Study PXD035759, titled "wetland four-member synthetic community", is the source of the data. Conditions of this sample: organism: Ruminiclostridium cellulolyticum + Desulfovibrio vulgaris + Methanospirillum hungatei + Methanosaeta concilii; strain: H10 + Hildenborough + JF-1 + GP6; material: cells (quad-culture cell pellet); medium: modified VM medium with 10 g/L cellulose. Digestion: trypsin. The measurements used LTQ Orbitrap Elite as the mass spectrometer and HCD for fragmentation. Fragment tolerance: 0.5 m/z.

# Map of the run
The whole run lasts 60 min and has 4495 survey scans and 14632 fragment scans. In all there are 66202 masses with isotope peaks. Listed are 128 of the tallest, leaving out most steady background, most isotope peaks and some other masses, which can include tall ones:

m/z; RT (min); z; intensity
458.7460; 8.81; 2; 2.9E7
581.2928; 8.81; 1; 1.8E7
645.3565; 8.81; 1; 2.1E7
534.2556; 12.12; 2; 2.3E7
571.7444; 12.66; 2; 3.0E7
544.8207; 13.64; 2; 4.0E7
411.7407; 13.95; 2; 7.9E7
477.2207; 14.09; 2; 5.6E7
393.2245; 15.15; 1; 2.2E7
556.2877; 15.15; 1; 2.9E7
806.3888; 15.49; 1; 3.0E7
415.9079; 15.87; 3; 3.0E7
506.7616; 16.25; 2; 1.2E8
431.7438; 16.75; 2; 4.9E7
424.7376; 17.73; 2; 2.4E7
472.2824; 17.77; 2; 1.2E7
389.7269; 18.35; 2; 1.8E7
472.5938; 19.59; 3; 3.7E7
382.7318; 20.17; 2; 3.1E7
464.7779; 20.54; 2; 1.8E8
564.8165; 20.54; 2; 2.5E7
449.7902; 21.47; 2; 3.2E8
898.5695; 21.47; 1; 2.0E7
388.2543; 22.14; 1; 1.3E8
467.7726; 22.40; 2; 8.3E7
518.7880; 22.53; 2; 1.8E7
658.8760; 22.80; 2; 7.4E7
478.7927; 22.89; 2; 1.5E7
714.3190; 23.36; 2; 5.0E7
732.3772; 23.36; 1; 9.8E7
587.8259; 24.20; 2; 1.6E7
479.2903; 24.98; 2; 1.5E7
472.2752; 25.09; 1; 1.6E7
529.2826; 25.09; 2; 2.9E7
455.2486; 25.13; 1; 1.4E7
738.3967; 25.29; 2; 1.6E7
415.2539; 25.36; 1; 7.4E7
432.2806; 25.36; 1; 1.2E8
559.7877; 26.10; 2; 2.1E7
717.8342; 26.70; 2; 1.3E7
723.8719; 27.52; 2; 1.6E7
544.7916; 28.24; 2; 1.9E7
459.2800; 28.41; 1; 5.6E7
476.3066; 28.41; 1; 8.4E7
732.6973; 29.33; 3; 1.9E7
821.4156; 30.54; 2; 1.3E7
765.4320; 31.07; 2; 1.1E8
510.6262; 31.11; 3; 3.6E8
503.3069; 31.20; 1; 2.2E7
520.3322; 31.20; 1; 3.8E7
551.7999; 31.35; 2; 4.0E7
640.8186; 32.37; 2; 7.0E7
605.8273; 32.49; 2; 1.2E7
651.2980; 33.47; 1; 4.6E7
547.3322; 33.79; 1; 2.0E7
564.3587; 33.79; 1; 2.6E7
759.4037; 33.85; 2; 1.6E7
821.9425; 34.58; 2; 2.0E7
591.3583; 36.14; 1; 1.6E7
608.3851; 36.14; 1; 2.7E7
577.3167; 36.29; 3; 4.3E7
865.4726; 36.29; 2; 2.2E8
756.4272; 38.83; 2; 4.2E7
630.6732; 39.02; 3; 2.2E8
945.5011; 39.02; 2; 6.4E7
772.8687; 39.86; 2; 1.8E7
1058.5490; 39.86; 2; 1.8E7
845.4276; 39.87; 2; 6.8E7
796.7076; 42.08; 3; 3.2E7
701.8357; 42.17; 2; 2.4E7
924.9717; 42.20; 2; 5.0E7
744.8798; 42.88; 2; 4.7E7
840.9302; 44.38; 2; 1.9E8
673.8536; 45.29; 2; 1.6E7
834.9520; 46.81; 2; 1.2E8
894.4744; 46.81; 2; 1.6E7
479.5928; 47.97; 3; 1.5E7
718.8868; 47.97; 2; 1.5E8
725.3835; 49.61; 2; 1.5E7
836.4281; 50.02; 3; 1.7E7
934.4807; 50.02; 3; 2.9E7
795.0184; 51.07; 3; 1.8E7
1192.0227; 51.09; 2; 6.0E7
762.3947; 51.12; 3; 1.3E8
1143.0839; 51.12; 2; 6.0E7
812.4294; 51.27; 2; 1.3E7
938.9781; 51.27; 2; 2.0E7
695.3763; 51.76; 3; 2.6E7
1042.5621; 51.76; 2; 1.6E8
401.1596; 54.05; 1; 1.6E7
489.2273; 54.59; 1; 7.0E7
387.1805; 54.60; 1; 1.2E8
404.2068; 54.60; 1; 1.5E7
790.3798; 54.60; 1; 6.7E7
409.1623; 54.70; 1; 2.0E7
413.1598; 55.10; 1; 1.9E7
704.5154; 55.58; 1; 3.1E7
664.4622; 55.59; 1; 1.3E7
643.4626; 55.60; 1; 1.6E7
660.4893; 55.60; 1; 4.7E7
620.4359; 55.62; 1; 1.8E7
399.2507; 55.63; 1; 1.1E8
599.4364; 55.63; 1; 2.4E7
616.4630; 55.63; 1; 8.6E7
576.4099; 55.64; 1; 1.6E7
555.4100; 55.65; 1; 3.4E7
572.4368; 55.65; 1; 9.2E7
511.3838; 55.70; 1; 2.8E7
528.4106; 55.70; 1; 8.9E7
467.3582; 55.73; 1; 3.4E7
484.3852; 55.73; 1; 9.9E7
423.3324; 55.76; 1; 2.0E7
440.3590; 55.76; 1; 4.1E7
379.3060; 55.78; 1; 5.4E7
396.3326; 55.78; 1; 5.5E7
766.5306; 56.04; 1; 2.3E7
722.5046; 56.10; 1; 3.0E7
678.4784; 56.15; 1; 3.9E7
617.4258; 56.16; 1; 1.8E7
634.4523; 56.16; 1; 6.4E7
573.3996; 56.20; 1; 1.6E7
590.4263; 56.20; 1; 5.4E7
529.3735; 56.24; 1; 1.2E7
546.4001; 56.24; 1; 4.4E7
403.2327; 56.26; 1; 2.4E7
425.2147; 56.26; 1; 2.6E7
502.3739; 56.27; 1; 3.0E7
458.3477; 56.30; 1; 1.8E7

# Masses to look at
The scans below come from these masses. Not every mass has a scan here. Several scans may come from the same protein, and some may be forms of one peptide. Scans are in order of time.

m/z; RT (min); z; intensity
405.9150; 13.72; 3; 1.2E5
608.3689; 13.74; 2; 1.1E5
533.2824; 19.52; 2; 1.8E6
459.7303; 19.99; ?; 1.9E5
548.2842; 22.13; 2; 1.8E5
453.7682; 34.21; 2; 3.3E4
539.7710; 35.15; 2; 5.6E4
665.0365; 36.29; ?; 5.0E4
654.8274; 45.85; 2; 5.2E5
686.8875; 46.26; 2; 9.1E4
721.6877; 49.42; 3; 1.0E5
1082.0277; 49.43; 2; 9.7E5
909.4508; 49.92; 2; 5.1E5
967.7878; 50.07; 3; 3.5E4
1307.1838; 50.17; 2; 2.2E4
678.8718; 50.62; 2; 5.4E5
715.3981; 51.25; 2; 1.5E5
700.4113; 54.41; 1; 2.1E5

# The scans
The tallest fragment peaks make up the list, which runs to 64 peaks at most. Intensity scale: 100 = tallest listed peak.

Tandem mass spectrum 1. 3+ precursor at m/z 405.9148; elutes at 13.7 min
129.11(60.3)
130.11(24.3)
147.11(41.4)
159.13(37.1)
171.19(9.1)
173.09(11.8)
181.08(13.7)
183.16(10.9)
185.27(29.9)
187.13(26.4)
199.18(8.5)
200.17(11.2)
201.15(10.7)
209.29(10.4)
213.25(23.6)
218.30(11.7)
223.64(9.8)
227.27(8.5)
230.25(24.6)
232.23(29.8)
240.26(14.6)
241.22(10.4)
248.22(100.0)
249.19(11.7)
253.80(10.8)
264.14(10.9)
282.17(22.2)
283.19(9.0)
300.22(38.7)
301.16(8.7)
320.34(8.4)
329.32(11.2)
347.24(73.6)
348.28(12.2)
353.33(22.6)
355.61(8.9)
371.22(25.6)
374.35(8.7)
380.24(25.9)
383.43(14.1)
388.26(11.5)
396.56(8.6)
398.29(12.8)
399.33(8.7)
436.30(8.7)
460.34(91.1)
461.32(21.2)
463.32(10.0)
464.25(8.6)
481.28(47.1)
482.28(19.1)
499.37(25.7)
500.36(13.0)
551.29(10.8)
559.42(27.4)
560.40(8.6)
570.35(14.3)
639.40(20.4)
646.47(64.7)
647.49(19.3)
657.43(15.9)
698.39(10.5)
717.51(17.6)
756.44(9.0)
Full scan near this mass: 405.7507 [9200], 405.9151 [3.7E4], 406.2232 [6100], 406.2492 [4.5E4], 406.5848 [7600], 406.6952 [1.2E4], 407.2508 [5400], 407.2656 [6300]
Possible peptides:
  KAPTTASVIVTK [99%]
Protein: NLP/P60 protein (Ccel_0747, B8I7W8)
Peak assignments: 129.11 [y1-H2O]; 147.11 [y1]; 183.16 [b2-NH3]; 200.17 [b2]; 248.22 [y2]; 329.32 [b7++ or y3-H2O]; 347.24 [y3]; 380.24 [b4-H2O]; 398.29 [b4]; 460.34 [y4]; 461.32 [y4 iso1]; 481.28 [b5-H2O]; 499.37 [b5]; 559.42 [y5]; 560.40 [y5 iso1]; 570.35 [b6]; 639.40 [b7-H2O]; 646.47 [y6]; 647.49 [y6 iso1]; 657.43 [b7]; 717.51 [y7]; 756.44 [b8]

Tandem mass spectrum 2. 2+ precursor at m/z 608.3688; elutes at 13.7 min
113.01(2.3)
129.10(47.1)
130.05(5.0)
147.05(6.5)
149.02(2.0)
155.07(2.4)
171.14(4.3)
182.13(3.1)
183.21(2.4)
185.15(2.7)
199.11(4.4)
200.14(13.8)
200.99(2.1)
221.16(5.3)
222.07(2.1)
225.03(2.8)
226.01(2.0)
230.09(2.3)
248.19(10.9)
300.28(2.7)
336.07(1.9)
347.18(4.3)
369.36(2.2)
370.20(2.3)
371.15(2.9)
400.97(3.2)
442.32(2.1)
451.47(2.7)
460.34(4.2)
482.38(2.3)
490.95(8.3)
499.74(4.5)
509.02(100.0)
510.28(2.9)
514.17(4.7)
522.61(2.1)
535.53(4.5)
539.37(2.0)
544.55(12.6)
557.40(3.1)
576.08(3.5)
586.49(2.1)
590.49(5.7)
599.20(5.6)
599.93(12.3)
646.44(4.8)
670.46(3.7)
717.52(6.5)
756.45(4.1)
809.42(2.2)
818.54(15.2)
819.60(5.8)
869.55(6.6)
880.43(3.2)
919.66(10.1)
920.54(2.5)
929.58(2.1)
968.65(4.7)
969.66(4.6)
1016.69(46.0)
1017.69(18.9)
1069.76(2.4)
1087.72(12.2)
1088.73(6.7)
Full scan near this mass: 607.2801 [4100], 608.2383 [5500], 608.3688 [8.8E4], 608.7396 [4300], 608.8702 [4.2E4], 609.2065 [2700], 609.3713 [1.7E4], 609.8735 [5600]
The same neutral mass as scan 1, at another charge and at about the same time. Recurring here: scan 1's b2, b8, y1, y2, y3, y4, y6 and y7.
Possible peptides:
  KAPTTASVIVTK [99%]
Protein: NLP/P60 protein (Ccel_0747, B8I7W8)
Peak assignments: 129.10 [y1-H2O]; 147.05 [y1]; 182.13 [b2-H2O]; 200.14 [b2]; 248.19 [y2]; 347.18 [y3]; 442.32 [y4-H2O]; 460.34 [y4]; 482.38 [b5-NH3]; 509.02 [y10++]; 544.55 [y11++]; 646.44 [y6]; 717.52 [y7]; 756.45 [b8]; 818.54 [y8]; 819.60 [y8 iso1]; 869.55 [b9]; 919.66 [y9]; 920.54 [y9 iso1]; 968.65 [b10]; 1016.69 [y10]; 1017.69 [y10 iso1]; 1087.72 [y11]; 1088.73 [y11 iso1]

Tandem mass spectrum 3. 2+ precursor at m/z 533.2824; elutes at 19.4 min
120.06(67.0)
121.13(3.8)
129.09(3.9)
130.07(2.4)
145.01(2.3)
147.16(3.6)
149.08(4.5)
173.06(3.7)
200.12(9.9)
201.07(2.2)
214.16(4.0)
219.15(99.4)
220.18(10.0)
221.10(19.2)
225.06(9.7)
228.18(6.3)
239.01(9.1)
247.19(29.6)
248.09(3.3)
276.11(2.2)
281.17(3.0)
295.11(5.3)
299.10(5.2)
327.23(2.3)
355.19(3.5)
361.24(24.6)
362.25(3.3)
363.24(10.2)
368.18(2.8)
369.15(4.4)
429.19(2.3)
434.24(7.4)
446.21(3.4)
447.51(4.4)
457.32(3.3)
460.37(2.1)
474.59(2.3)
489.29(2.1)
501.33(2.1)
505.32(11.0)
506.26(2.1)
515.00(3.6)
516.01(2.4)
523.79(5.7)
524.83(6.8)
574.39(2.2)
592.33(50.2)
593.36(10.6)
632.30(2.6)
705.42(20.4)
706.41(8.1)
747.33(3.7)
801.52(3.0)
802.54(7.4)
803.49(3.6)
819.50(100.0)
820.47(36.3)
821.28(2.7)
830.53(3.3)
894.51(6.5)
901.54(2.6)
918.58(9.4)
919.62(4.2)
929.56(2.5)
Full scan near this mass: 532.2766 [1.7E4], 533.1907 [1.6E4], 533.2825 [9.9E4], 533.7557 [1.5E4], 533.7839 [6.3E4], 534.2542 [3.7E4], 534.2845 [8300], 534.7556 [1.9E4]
Possible peptides:
  FVNISAASEK [99%]
Protein: NLP/P60 protein (Ccel_0747, B8I7W8)
Peak assignments: 147.16 [y1]; 219.15 [a2]; 247.19 [b2]; 276.11 [y2]; 361.24 [b3]; 362.25 [b3 iso1]; 363.24 [y3]; 434.24 [y4]; 457.32 [b4-NH3]; 505.32 [y5]; 506.26 [y5 iso1]; 574.39 [y6-H2O]; 592.33 [y6]; 593.36 [y6 iso1]; 632.30 [b6]; 705.42 [y7]; 706.41 [y7 iso1]; 801.52 [y8-H2O]; 802.54 [y8-NH3]; 803.49 [y8-NH3 iso1]; 819.50 [y8]; 820.47 [y8 iso1]; 918.58 [y9]

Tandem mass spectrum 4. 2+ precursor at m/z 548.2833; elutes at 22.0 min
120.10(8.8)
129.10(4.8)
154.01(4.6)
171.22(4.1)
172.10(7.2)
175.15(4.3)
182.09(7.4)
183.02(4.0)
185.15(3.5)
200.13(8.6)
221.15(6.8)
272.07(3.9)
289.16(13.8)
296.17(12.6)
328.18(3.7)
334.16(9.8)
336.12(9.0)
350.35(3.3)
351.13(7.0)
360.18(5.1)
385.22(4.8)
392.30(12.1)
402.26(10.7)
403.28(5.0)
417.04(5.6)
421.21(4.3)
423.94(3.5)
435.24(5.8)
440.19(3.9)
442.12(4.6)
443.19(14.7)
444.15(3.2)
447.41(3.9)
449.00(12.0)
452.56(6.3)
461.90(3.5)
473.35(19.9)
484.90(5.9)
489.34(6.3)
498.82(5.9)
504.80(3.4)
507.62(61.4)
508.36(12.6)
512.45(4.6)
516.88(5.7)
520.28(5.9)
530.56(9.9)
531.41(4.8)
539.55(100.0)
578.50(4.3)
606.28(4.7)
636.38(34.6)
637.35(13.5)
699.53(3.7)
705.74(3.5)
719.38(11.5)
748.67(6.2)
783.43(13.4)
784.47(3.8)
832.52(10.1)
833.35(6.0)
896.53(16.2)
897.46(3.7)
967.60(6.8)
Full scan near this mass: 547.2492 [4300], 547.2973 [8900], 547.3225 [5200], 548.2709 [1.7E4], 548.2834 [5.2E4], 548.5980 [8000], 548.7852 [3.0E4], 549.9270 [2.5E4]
Possible peptides:
  QALM[Oxidation]YALNR [99%]
Protein: Extracellular solute-binding protein family 5 (Ccel_1768, B8I2X6)
Peak assignments: 172.10 [a2]; 175.15 [y1]; 182.09 [b2-H2O]; 200.13 [b2]; 289.16 [y2]; 296.17 [b3-NH3]; 385.22 [y3-NH3]; 392.30 [y6++]; 402.26 [y3]; 443.19 [b4-NH3]; 444.15 [b4-NH3 iso1]; 449.00 [y7++]; 473.35 [y4]; 539.55 [precursor-H2O++]; 606.28 [b5-NH3]; 636.38 [y5]; 637.35 [y5 iso1]; 783.43 [y6]; 784.47 [y6 iso1]; 896.53 [y7]; 897.46 [y7 iso1]; 967.60 [y8]

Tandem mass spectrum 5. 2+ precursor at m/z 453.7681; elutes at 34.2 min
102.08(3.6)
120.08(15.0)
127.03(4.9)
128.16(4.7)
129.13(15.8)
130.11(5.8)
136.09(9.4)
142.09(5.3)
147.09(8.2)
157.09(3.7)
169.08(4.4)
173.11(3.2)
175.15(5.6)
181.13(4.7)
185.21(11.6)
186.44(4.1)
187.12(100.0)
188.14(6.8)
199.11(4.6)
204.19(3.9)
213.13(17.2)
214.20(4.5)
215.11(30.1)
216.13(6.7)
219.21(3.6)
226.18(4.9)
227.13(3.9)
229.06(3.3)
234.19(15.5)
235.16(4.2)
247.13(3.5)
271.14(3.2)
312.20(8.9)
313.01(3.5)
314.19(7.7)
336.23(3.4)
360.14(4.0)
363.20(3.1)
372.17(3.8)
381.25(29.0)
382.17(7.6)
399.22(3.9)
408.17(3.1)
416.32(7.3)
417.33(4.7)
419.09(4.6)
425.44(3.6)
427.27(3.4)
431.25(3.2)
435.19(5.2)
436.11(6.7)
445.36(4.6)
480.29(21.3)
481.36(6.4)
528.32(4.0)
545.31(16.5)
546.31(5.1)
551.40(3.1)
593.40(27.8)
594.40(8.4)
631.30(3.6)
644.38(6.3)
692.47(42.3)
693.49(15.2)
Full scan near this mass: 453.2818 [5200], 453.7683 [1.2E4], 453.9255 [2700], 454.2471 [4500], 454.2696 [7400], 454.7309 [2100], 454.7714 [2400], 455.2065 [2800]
Possible peptides:
  DVVLVFSK [99%]
Protein: adenosylhomocysteine nucleosidase (Ccel_1358, B8I1B4)
Peak assignments: 120.08 [imm. F]; 129.13 [y1-H2O]; 147.09 [y1]; 187.12 [a2]; 215.11 [b2]; 234.19 [y2]; 314.19 [b3]; 363.20 [y3-H2O]; 381.25 [y3]; 382.17 [y3 iso1]; 427.27 [b4]; 480.29 [y4]; 481.36 [y4 iso1]; 593.40 [y5]; 594.40 [y5 iso1]; 692.47 [y6]; 693.49 [y6 iso1]

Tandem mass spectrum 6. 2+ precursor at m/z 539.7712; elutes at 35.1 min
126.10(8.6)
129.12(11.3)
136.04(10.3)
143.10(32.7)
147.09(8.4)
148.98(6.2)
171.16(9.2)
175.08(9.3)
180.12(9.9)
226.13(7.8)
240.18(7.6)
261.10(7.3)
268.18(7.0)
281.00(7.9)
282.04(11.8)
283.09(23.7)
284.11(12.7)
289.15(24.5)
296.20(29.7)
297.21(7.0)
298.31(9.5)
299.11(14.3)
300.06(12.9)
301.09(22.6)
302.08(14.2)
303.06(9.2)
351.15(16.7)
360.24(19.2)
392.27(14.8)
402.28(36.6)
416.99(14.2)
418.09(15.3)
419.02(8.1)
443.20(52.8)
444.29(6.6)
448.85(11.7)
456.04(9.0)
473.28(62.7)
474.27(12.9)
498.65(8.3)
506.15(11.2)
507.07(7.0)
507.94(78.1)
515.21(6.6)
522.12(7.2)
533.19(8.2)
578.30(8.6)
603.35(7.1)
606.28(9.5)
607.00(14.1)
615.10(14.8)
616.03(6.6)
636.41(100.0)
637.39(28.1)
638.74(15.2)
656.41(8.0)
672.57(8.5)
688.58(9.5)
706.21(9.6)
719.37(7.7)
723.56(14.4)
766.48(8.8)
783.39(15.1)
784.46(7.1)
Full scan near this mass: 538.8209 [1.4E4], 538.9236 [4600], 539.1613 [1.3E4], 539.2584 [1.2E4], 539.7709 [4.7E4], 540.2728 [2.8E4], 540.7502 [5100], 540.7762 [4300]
Against scan 4, this peptide measures about 17.02 Da lighter. Recurring here: scan 4's y1, y2, y3, y4, y5, y6, y6++ and y7++.
Possible peptides:
  [Gln->pyro-Glu]-QALM[Oxidation]YALNR [99%]
Protein: Extracellular solute-binding protein family 5 (Ccel_1768, B8I2X6)
Peak assignments: 136.04 [imm. Y]; 175.08 [y1]; 268.18 [a3]; 289.15 [y2]; 296.20 [b3]; 392.27 [y6++]; 402.28 [y3]; 443.20 [b4]; 444.29 [b4 iso1]; 448.85 [y7++]; 473.28 [y4]; 474.27 [y4 iso1]; 578.30 [a5]; 606.28 [b5]; 636.41 [y5]; 637.39 [y5 iso1]; 783.39 [y6]; 784.46 [y6 iso1]

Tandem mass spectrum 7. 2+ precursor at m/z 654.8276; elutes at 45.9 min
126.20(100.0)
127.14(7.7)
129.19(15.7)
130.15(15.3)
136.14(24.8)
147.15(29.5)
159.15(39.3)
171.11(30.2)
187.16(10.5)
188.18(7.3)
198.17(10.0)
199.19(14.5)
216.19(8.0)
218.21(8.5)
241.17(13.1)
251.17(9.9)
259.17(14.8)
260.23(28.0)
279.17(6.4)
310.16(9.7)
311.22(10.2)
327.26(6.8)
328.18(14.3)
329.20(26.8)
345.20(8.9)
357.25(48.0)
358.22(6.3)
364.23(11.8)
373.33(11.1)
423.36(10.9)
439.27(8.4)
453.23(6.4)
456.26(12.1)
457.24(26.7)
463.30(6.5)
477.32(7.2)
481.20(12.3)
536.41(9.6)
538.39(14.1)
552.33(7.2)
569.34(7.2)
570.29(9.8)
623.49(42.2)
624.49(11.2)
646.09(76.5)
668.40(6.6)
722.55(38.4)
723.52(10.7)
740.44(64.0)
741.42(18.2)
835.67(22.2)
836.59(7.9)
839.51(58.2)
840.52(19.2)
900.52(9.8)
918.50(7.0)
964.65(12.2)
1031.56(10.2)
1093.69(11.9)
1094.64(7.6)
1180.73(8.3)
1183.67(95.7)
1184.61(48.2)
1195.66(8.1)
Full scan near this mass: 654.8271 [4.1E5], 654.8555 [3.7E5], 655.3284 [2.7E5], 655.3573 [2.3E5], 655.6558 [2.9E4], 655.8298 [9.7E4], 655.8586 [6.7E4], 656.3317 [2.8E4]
Possible peptides: no peptide assigned

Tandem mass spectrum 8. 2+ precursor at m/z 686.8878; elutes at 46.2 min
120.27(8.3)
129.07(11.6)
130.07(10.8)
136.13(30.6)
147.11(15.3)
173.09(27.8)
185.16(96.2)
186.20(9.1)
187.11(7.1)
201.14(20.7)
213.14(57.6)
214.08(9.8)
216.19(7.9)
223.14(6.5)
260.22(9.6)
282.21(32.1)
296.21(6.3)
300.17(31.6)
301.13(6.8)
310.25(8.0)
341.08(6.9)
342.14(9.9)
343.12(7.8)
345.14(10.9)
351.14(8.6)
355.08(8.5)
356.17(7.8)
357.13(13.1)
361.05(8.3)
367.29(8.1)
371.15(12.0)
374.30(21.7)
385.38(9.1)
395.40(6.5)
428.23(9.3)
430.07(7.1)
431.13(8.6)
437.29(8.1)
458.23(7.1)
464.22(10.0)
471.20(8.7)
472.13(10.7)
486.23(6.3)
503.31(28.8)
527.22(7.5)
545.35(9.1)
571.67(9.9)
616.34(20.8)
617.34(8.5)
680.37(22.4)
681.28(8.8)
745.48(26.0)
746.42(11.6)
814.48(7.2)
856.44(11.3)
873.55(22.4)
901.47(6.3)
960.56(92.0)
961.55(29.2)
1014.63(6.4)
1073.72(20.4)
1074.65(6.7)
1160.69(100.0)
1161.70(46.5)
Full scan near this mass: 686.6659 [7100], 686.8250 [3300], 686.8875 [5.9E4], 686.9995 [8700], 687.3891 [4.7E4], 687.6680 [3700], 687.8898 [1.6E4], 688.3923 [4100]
Possible peptides:
  VLSLSQEIENLK [99%]
Protein: adenosylhomocysteine nucleosidase (Ccel_1358, B8I1B4)
Peak assignments: 129.07 [y1-H2O]; 147.11 [y1]; 185.16 [a2]; 213.14 [b2]; 260.22 [y2]; 282.21 [b3-H2O]; 300.17 [b3]; 374.30 [y3]; 385.38 [a4]; 395.40 [b4-H2O]; 437.29 [y7++]; 486.23 [y4-NH3]; 503.31 [y4]; 616.34 [y5]; 617.34 [y5 iso1]; 745.48 [y6]; 746.42 [y6 iso1]; 873.55 [y7]; 960.56 [y8]; 961.55 [y8 iso1]; 1073.72 [y9]; 1074.65 [y9 iso1]; 1160.69 [y10]; 1161.70 [y10 iso1]

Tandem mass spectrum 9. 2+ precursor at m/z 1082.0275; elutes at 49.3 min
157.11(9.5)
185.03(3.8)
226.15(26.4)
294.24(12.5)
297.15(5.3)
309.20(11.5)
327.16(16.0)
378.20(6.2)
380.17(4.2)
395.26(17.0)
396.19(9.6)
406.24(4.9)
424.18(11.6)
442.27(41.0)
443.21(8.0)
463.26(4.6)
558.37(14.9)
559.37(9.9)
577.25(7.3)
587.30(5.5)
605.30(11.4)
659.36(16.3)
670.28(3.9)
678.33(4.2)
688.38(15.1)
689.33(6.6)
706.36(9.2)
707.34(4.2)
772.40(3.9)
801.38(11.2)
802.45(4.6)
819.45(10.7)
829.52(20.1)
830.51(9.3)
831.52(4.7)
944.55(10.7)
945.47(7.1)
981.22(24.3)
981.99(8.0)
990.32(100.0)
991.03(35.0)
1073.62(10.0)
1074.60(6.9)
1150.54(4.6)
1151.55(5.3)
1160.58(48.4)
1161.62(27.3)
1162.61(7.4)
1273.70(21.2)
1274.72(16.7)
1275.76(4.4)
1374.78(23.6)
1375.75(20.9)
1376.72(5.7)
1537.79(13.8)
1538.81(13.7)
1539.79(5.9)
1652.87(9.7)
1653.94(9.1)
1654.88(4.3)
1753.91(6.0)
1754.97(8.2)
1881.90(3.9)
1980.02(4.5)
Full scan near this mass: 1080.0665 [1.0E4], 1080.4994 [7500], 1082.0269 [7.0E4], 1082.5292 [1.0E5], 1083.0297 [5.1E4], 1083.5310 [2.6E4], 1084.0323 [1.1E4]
Possible peptides:
  AIPGATDYTISEDGLTYTFK [99%]
Protein: Extracellular solute-binding protein family 5 (Ccel_1768, B8I2X6)
Peak assignments: 157.11 [a2]; 185.03 [b2]; 294.24 [y2]; 378.20 [y3-NH3]; 395.26 [y3]; 558.37 [y4]; 659.36 [y5]; 772.40 [y6]; 829.52 [y7]; 830.51 [y7 iso1]; 944.55 [y8]; 945.47 [y8 iso1]; 981.22 [y18-H2O++]; 990.32 [y18++]; 1160.58 [y10]; 1161.62 [y10 iso1]; 1273.70 [y11]; 1274.72 [y11 iso1]; 1374.78 [y12]; 1375.75 [y12 iso1]; 1537.79 [y13]; 1538.81 [y13 iso1]; 1652.87 [y14]; 1653.94 [y14 iso1]; 1753.91 [y15]; 1881.90 [y17]

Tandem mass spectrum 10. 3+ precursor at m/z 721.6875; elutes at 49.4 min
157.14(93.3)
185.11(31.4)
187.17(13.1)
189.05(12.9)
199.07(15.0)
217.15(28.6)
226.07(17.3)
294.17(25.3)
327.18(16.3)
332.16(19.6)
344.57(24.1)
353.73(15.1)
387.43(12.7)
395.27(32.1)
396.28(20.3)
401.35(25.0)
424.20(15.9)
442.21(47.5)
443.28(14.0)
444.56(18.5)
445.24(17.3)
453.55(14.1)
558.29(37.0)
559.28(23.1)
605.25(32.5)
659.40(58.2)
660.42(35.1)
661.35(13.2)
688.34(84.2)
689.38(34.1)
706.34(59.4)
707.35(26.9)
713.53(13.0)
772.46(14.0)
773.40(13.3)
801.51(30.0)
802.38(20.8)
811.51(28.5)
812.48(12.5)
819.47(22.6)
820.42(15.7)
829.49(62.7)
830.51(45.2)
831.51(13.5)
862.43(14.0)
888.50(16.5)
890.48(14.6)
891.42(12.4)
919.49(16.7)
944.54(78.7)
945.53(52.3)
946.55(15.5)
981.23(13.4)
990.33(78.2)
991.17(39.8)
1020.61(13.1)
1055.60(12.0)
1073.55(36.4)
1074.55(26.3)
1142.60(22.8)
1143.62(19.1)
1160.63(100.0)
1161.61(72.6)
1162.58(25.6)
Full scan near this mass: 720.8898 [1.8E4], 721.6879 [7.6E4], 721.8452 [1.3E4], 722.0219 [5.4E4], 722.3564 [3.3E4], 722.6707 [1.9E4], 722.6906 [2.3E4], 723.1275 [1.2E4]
Same neutral mass as scan 9, in a different charge state and at about the same time. Recurring here: that scan's y3, y4, y5, y6, y7, y8, y10 and y18++.
Possible peptides:
  AIPGATDYTISEDGLTYTFK [99%]
Protein: Extracellular solute-binding protein family 5 (Ccel_1768, B8I2X6)
Peak assignments: 157.14 [a2]; 185.11 [b2]; 294.17 [y2]; 395.27 [y3]; 558.29 [y4]; 659.40 [y5]; 688.34 [y12++]; 772.46 [y6]; 811.51 [y7-H2O]; 829.49 [y7]; 862.43 [a9]; 890.48 [b9]; 944.54 [y8]; 945.53 [y8 iso1]; 990.33 [y18++]; 1073.55 [y9]; 1074.55 [y9 iso1]; 1142.60 [y10-H2O]; 1143.62 [y10-H2O iso1]; 1160.63 [y10]; 1161.61 [y10 iso1]

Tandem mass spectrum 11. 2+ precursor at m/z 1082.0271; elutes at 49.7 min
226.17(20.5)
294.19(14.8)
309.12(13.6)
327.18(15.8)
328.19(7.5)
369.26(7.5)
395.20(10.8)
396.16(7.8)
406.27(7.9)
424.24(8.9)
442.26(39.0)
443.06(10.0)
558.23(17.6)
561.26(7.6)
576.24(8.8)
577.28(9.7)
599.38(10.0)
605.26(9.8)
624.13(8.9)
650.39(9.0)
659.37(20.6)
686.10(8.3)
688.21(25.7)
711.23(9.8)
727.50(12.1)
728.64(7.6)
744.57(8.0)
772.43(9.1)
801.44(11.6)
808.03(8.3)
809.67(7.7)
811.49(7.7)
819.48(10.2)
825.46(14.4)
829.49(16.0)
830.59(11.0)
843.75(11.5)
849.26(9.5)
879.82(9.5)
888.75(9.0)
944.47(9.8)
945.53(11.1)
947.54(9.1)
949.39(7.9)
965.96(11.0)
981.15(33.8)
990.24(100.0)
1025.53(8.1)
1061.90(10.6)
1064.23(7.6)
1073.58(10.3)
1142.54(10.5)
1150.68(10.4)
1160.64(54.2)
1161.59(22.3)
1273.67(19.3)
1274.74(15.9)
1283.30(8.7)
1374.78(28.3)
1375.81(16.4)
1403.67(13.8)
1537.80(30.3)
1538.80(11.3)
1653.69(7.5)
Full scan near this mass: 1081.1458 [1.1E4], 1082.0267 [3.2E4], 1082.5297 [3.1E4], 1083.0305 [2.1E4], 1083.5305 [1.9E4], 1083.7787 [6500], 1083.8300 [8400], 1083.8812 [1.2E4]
The same precursor as scan 9 and at about the same time. Recurring here: scan 9's y6, y7, y8, y10, y11, y12, y13 and y18++.
Possible peptides:
  AIPGATDYTISEDGLTYTFK [99%]
Protein: Extracellular solute-binding protein family 5 (Ccel_1768, B8I2X6)
Peak assignments: 294.19 [y2]; 395.20 [y3]; 558.23 [y4]; 659.37 [y5]; 772.43 [y6]; 811.49 [y7-H2O]; 829.49 [y7]; 830.59 [y7 iso1]; 944.47 [y8]; 981.15 [y18-H2O++]; 990.24 [y18++]; 1073.58 [y9]; 1142.54 [y10-H2O]; 1160.64 [y10]; 1161.59 [y10 iso1]; 1273.67 [y11]; 1274.74 [y11 iso1]; 1374.78 [y12]; 1375.81 [y12 iso1]; 1537.80 [y13]; 1538.80 [y13 iso1]

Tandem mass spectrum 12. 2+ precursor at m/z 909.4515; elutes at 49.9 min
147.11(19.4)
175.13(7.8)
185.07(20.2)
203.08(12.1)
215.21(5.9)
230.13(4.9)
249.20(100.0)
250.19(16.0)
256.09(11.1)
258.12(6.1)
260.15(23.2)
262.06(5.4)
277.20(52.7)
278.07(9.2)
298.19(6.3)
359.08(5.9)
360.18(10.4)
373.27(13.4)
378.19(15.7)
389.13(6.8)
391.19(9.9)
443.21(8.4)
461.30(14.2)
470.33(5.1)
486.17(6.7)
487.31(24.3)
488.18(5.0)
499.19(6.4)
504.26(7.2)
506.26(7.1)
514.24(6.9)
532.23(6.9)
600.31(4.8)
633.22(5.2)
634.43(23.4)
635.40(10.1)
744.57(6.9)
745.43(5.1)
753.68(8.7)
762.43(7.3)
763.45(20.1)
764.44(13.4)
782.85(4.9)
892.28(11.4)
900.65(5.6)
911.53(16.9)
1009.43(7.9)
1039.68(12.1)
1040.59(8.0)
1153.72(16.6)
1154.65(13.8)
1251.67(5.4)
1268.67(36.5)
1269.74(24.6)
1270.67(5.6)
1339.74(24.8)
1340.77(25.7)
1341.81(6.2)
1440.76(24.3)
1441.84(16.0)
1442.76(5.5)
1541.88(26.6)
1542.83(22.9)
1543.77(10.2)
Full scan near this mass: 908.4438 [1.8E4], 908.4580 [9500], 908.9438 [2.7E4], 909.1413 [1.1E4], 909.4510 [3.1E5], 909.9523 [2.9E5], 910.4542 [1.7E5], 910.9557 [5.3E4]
Possible peptides:
  YLTTADNEFEFNIIK [99%]
Protein: DUF2007 domain-containing protein (Ccel_0077, B8I4B1)
Peak assignments: 147.11 [y1]; 249.20 [a2]; 260.15 [y2]; 277.20 [b2]; 360.18 [b3-H2O]; 373.27 [y3]; 378.19 [b3]; 461.30 [b4-H2O]; 470.33 [y4-NH3]; 487.31 [y4]; 488.18 [y4 iso1]; 532.23 [b5-H2O]; 634.43 [y5]; 635.40 [y5 iso1]; 763.45 [y6]; 900.65 [precursor-H2O++]; 1039.68 [y8]; 1040.59 [y8 iso1]; 1153.72 [y9]; 1154.65 [y9 iso1]; 1251.67 [y10-NH3]; 1268.67 [y10]; 1269.74 [y10 iso1]; 1339.74 [y11]; 1340.77 [y11 iso1]; 1440.76 [y12]; 1441.84 [y12 iso1]; 1541.88 [y13]; 1542.83 [y13 iso1]

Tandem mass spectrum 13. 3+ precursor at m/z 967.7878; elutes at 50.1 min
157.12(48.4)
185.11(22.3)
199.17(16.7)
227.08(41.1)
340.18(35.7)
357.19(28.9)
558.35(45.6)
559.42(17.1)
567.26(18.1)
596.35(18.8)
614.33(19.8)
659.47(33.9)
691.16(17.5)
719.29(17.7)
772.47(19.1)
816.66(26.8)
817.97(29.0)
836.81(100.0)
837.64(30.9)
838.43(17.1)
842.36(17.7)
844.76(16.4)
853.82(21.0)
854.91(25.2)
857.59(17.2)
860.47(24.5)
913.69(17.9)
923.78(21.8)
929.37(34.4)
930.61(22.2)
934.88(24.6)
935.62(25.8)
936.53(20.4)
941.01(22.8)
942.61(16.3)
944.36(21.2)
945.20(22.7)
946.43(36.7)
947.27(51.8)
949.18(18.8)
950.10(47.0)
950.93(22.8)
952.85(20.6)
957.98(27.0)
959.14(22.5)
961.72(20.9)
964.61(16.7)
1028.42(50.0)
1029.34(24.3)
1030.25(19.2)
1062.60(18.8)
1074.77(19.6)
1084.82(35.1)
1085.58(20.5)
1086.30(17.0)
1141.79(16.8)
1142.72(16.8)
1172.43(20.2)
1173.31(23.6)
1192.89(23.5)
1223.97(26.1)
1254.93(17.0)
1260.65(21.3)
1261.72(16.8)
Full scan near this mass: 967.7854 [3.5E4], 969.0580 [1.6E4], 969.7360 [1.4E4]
Possible peptides: no peptide assigned

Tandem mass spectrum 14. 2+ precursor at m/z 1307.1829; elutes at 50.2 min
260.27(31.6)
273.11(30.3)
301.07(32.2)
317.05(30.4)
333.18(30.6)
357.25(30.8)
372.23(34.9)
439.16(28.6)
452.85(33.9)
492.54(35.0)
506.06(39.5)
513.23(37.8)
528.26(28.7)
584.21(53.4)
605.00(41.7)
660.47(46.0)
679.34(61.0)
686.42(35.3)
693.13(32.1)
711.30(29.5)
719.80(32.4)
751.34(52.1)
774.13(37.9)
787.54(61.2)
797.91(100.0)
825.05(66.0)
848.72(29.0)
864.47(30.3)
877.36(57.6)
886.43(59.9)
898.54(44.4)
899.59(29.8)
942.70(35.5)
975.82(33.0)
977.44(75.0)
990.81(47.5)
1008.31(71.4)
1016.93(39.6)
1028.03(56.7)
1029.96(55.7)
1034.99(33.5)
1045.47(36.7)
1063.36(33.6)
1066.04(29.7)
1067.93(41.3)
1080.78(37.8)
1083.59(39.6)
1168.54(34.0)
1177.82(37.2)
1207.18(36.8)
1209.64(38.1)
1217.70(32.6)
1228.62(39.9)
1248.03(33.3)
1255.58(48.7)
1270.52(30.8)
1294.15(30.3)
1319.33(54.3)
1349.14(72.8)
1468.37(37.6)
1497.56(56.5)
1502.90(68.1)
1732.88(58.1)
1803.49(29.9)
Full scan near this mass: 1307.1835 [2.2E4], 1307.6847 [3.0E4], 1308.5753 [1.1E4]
Possible peptides: unidentified

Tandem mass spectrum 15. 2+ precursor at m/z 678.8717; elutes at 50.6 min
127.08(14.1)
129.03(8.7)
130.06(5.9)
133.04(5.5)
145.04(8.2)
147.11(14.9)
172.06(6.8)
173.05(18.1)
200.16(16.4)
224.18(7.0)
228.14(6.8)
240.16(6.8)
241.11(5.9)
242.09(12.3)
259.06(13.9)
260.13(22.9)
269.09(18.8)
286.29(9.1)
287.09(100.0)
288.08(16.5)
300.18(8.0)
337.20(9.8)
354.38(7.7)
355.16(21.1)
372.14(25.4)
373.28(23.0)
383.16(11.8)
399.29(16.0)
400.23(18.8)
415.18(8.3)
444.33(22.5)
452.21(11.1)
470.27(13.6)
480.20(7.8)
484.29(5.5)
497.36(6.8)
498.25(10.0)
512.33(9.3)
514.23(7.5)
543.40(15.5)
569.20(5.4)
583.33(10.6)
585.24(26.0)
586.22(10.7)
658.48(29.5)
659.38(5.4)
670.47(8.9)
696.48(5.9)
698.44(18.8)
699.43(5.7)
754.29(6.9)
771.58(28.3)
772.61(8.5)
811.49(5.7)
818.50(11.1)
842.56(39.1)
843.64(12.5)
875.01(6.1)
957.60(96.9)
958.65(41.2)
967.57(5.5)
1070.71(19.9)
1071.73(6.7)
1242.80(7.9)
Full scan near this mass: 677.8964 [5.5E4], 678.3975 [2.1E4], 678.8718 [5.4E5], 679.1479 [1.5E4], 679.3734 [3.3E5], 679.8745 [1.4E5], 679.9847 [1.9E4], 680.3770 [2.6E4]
Possible peptides:
  DGNIDALDVALLK [99%]
Protein: Glucanase (Ccel_0734, B8I7V6)
Peak assignments: 129.03 [y1-H2O]; 145.04 [a2]; 147.11 [y1]; 173.05 [b2]; 259.06 [a3]; 260.13 [y2]; 269.09 [b3-H2O]; 287.09 [b3]; 372.14 [a4]; 373.28 [y3]; 383.16 [b4-NH3]; 400.23 [b4]; 444.33 [y4]; 497.36 [b5-H2O]; 498.25 [b5-NH3]; 543.40 [y5]; 569.20 [b6-NH3]; 658.48 [y6]; 659.38 [y6 iso1]; 771.58 [y7]; 772.61 [y7 iso1]; 842.56 [y8]; 843.64 [y8 iso1]; 957.60 [y9]; 958.65 [y9 iso1]; 967.57 [b10-NH3]; 1070.71 [y10]; 1071.73 [y10 iso1]

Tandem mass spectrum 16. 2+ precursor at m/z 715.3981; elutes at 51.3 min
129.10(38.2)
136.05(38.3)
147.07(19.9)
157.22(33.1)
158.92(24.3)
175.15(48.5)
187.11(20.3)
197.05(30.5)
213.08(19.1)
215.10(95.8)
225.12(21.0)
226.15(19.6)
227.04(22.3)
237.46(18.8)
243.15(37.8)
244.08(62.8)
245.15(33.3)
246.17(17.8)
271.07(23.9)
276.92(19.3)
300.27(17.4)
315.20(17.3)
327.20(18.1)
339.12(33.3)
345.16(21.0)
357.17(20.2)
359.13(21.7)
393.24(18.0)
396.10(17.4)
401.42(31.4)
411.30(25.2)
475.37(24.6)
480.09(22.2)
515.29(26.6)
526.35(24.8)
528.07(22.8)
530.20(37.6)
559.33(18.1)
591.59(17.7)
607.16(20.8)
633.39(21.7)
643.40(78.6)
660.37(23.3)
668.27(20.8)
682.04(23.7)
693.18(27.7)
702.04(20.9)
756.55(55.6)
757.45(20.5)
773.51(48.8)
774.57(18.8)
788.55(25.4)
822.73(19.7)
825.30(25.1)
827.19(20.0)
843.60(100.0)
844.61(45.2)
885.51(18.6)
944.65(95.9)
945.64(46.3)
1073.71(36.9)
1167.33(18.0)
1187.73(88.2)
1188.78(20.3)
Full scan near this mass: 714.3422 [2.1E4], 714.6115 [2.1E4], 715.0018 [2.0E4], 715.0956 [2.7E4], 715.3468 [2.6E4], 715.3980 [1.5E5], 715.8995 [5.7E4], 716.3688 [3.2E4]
Possible peptides:
  EINETSLLELIR [99%]
Protein: ROK family protein (Ccel_3430, B8I1T3)
Peak assignments: 157.22 [y1-H2O]; 175.15 [y1]; 215.10 [a2]; 225.12 [b2-H2O]; 243.15 [b2]; 357.17 [b3]; 401.42 [y3]; 530.20 [y4]; 559.33 [a5]; 643.40 [y5]; 756.55 [y6]; 757.45 [y6 iso1]; 843.60 [y7]; 844.61 [y7 iso1]; 944.65 [y8]; 945.64 [y8 iso1]; 1073.71 [y9]; 1187.73 [y10]; 1188.78 [y10 iso1]

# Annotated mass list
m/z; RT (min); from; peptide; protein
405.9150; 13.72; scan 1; KAPTTASVIVTK; NLP/P60 protein (B8I7W8)
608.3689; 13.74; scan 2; KAPTTASVIVTK; NLP/P60 protein (B8I7W8)
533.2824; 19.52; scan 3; FVNISAASEK; NLP/P60 protein (B8I7W8)
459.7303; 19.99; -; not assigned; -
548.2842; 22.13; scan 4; QALM[Oxidation]YALNR; Extracellular solute-binding protein family 5 (B8I2X6)
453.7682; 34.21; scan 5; DVVLVFSK; adenosylhomocysteine nucleosidase (B8I1B4)
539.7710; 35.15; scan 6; [Gln->pyro-Glu]-QALM[Oxidation]YALNR; Extracellular solute-binding protein family 5 (B8I2X6)
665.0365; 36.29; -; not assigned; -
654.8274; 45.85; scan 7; not assigned; -
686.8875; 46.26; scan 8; VLSLSQEIENLK; adenosylhomocysteine nucleosidase (B8I1B4)
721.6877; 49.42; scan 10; AIPGATDYTISEDGLTYTFK; Extracellular solute-binding protein family 5 (B8I2X6)
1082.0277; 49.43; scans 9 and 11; AIPGATDYTISEDGLTYTFK; Extracellular solute-binding protein family 5 (B8I2X6)
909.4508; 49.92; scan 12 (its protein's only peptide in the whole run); YLTTADNEFEFNIIK; DUF2007 domain-containing protein (B8I4B1) (rests on one peptide)
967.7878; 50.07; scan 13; not assigned; -
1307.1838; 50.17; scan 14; not assigned; -
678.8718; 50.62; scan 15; DGNIDALDVALLK; Glucanase (B8I7V6)
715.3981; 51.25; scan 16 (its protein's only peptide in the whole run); EINETSLLELIR; ROK family protein (B8I1T3) (rests on one peptide)
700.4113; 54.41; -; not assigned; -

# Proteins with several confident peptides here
- Scans 1, 2 and 3: 2 peptides of NLP/P60 protein (Ccel_0747, B8I7W8). These scans cover residues 43-54 and 147-156 of its 298 residues.
- Scans 4, 6, 9, 10 and 11: 2 peptides of Extracellular solute-binding protein family 5 (Ccel_1768, B8I2X6). These scans cover residues 115-134 and 348-356 of its 579 residues.
- Scans 5 and 8: 2 peptides of adenosylhomocysteine nucleosidase (Ccel_1358, B8I1B4). These scans cover residues 42-49 and 180-191 of its 253 residues.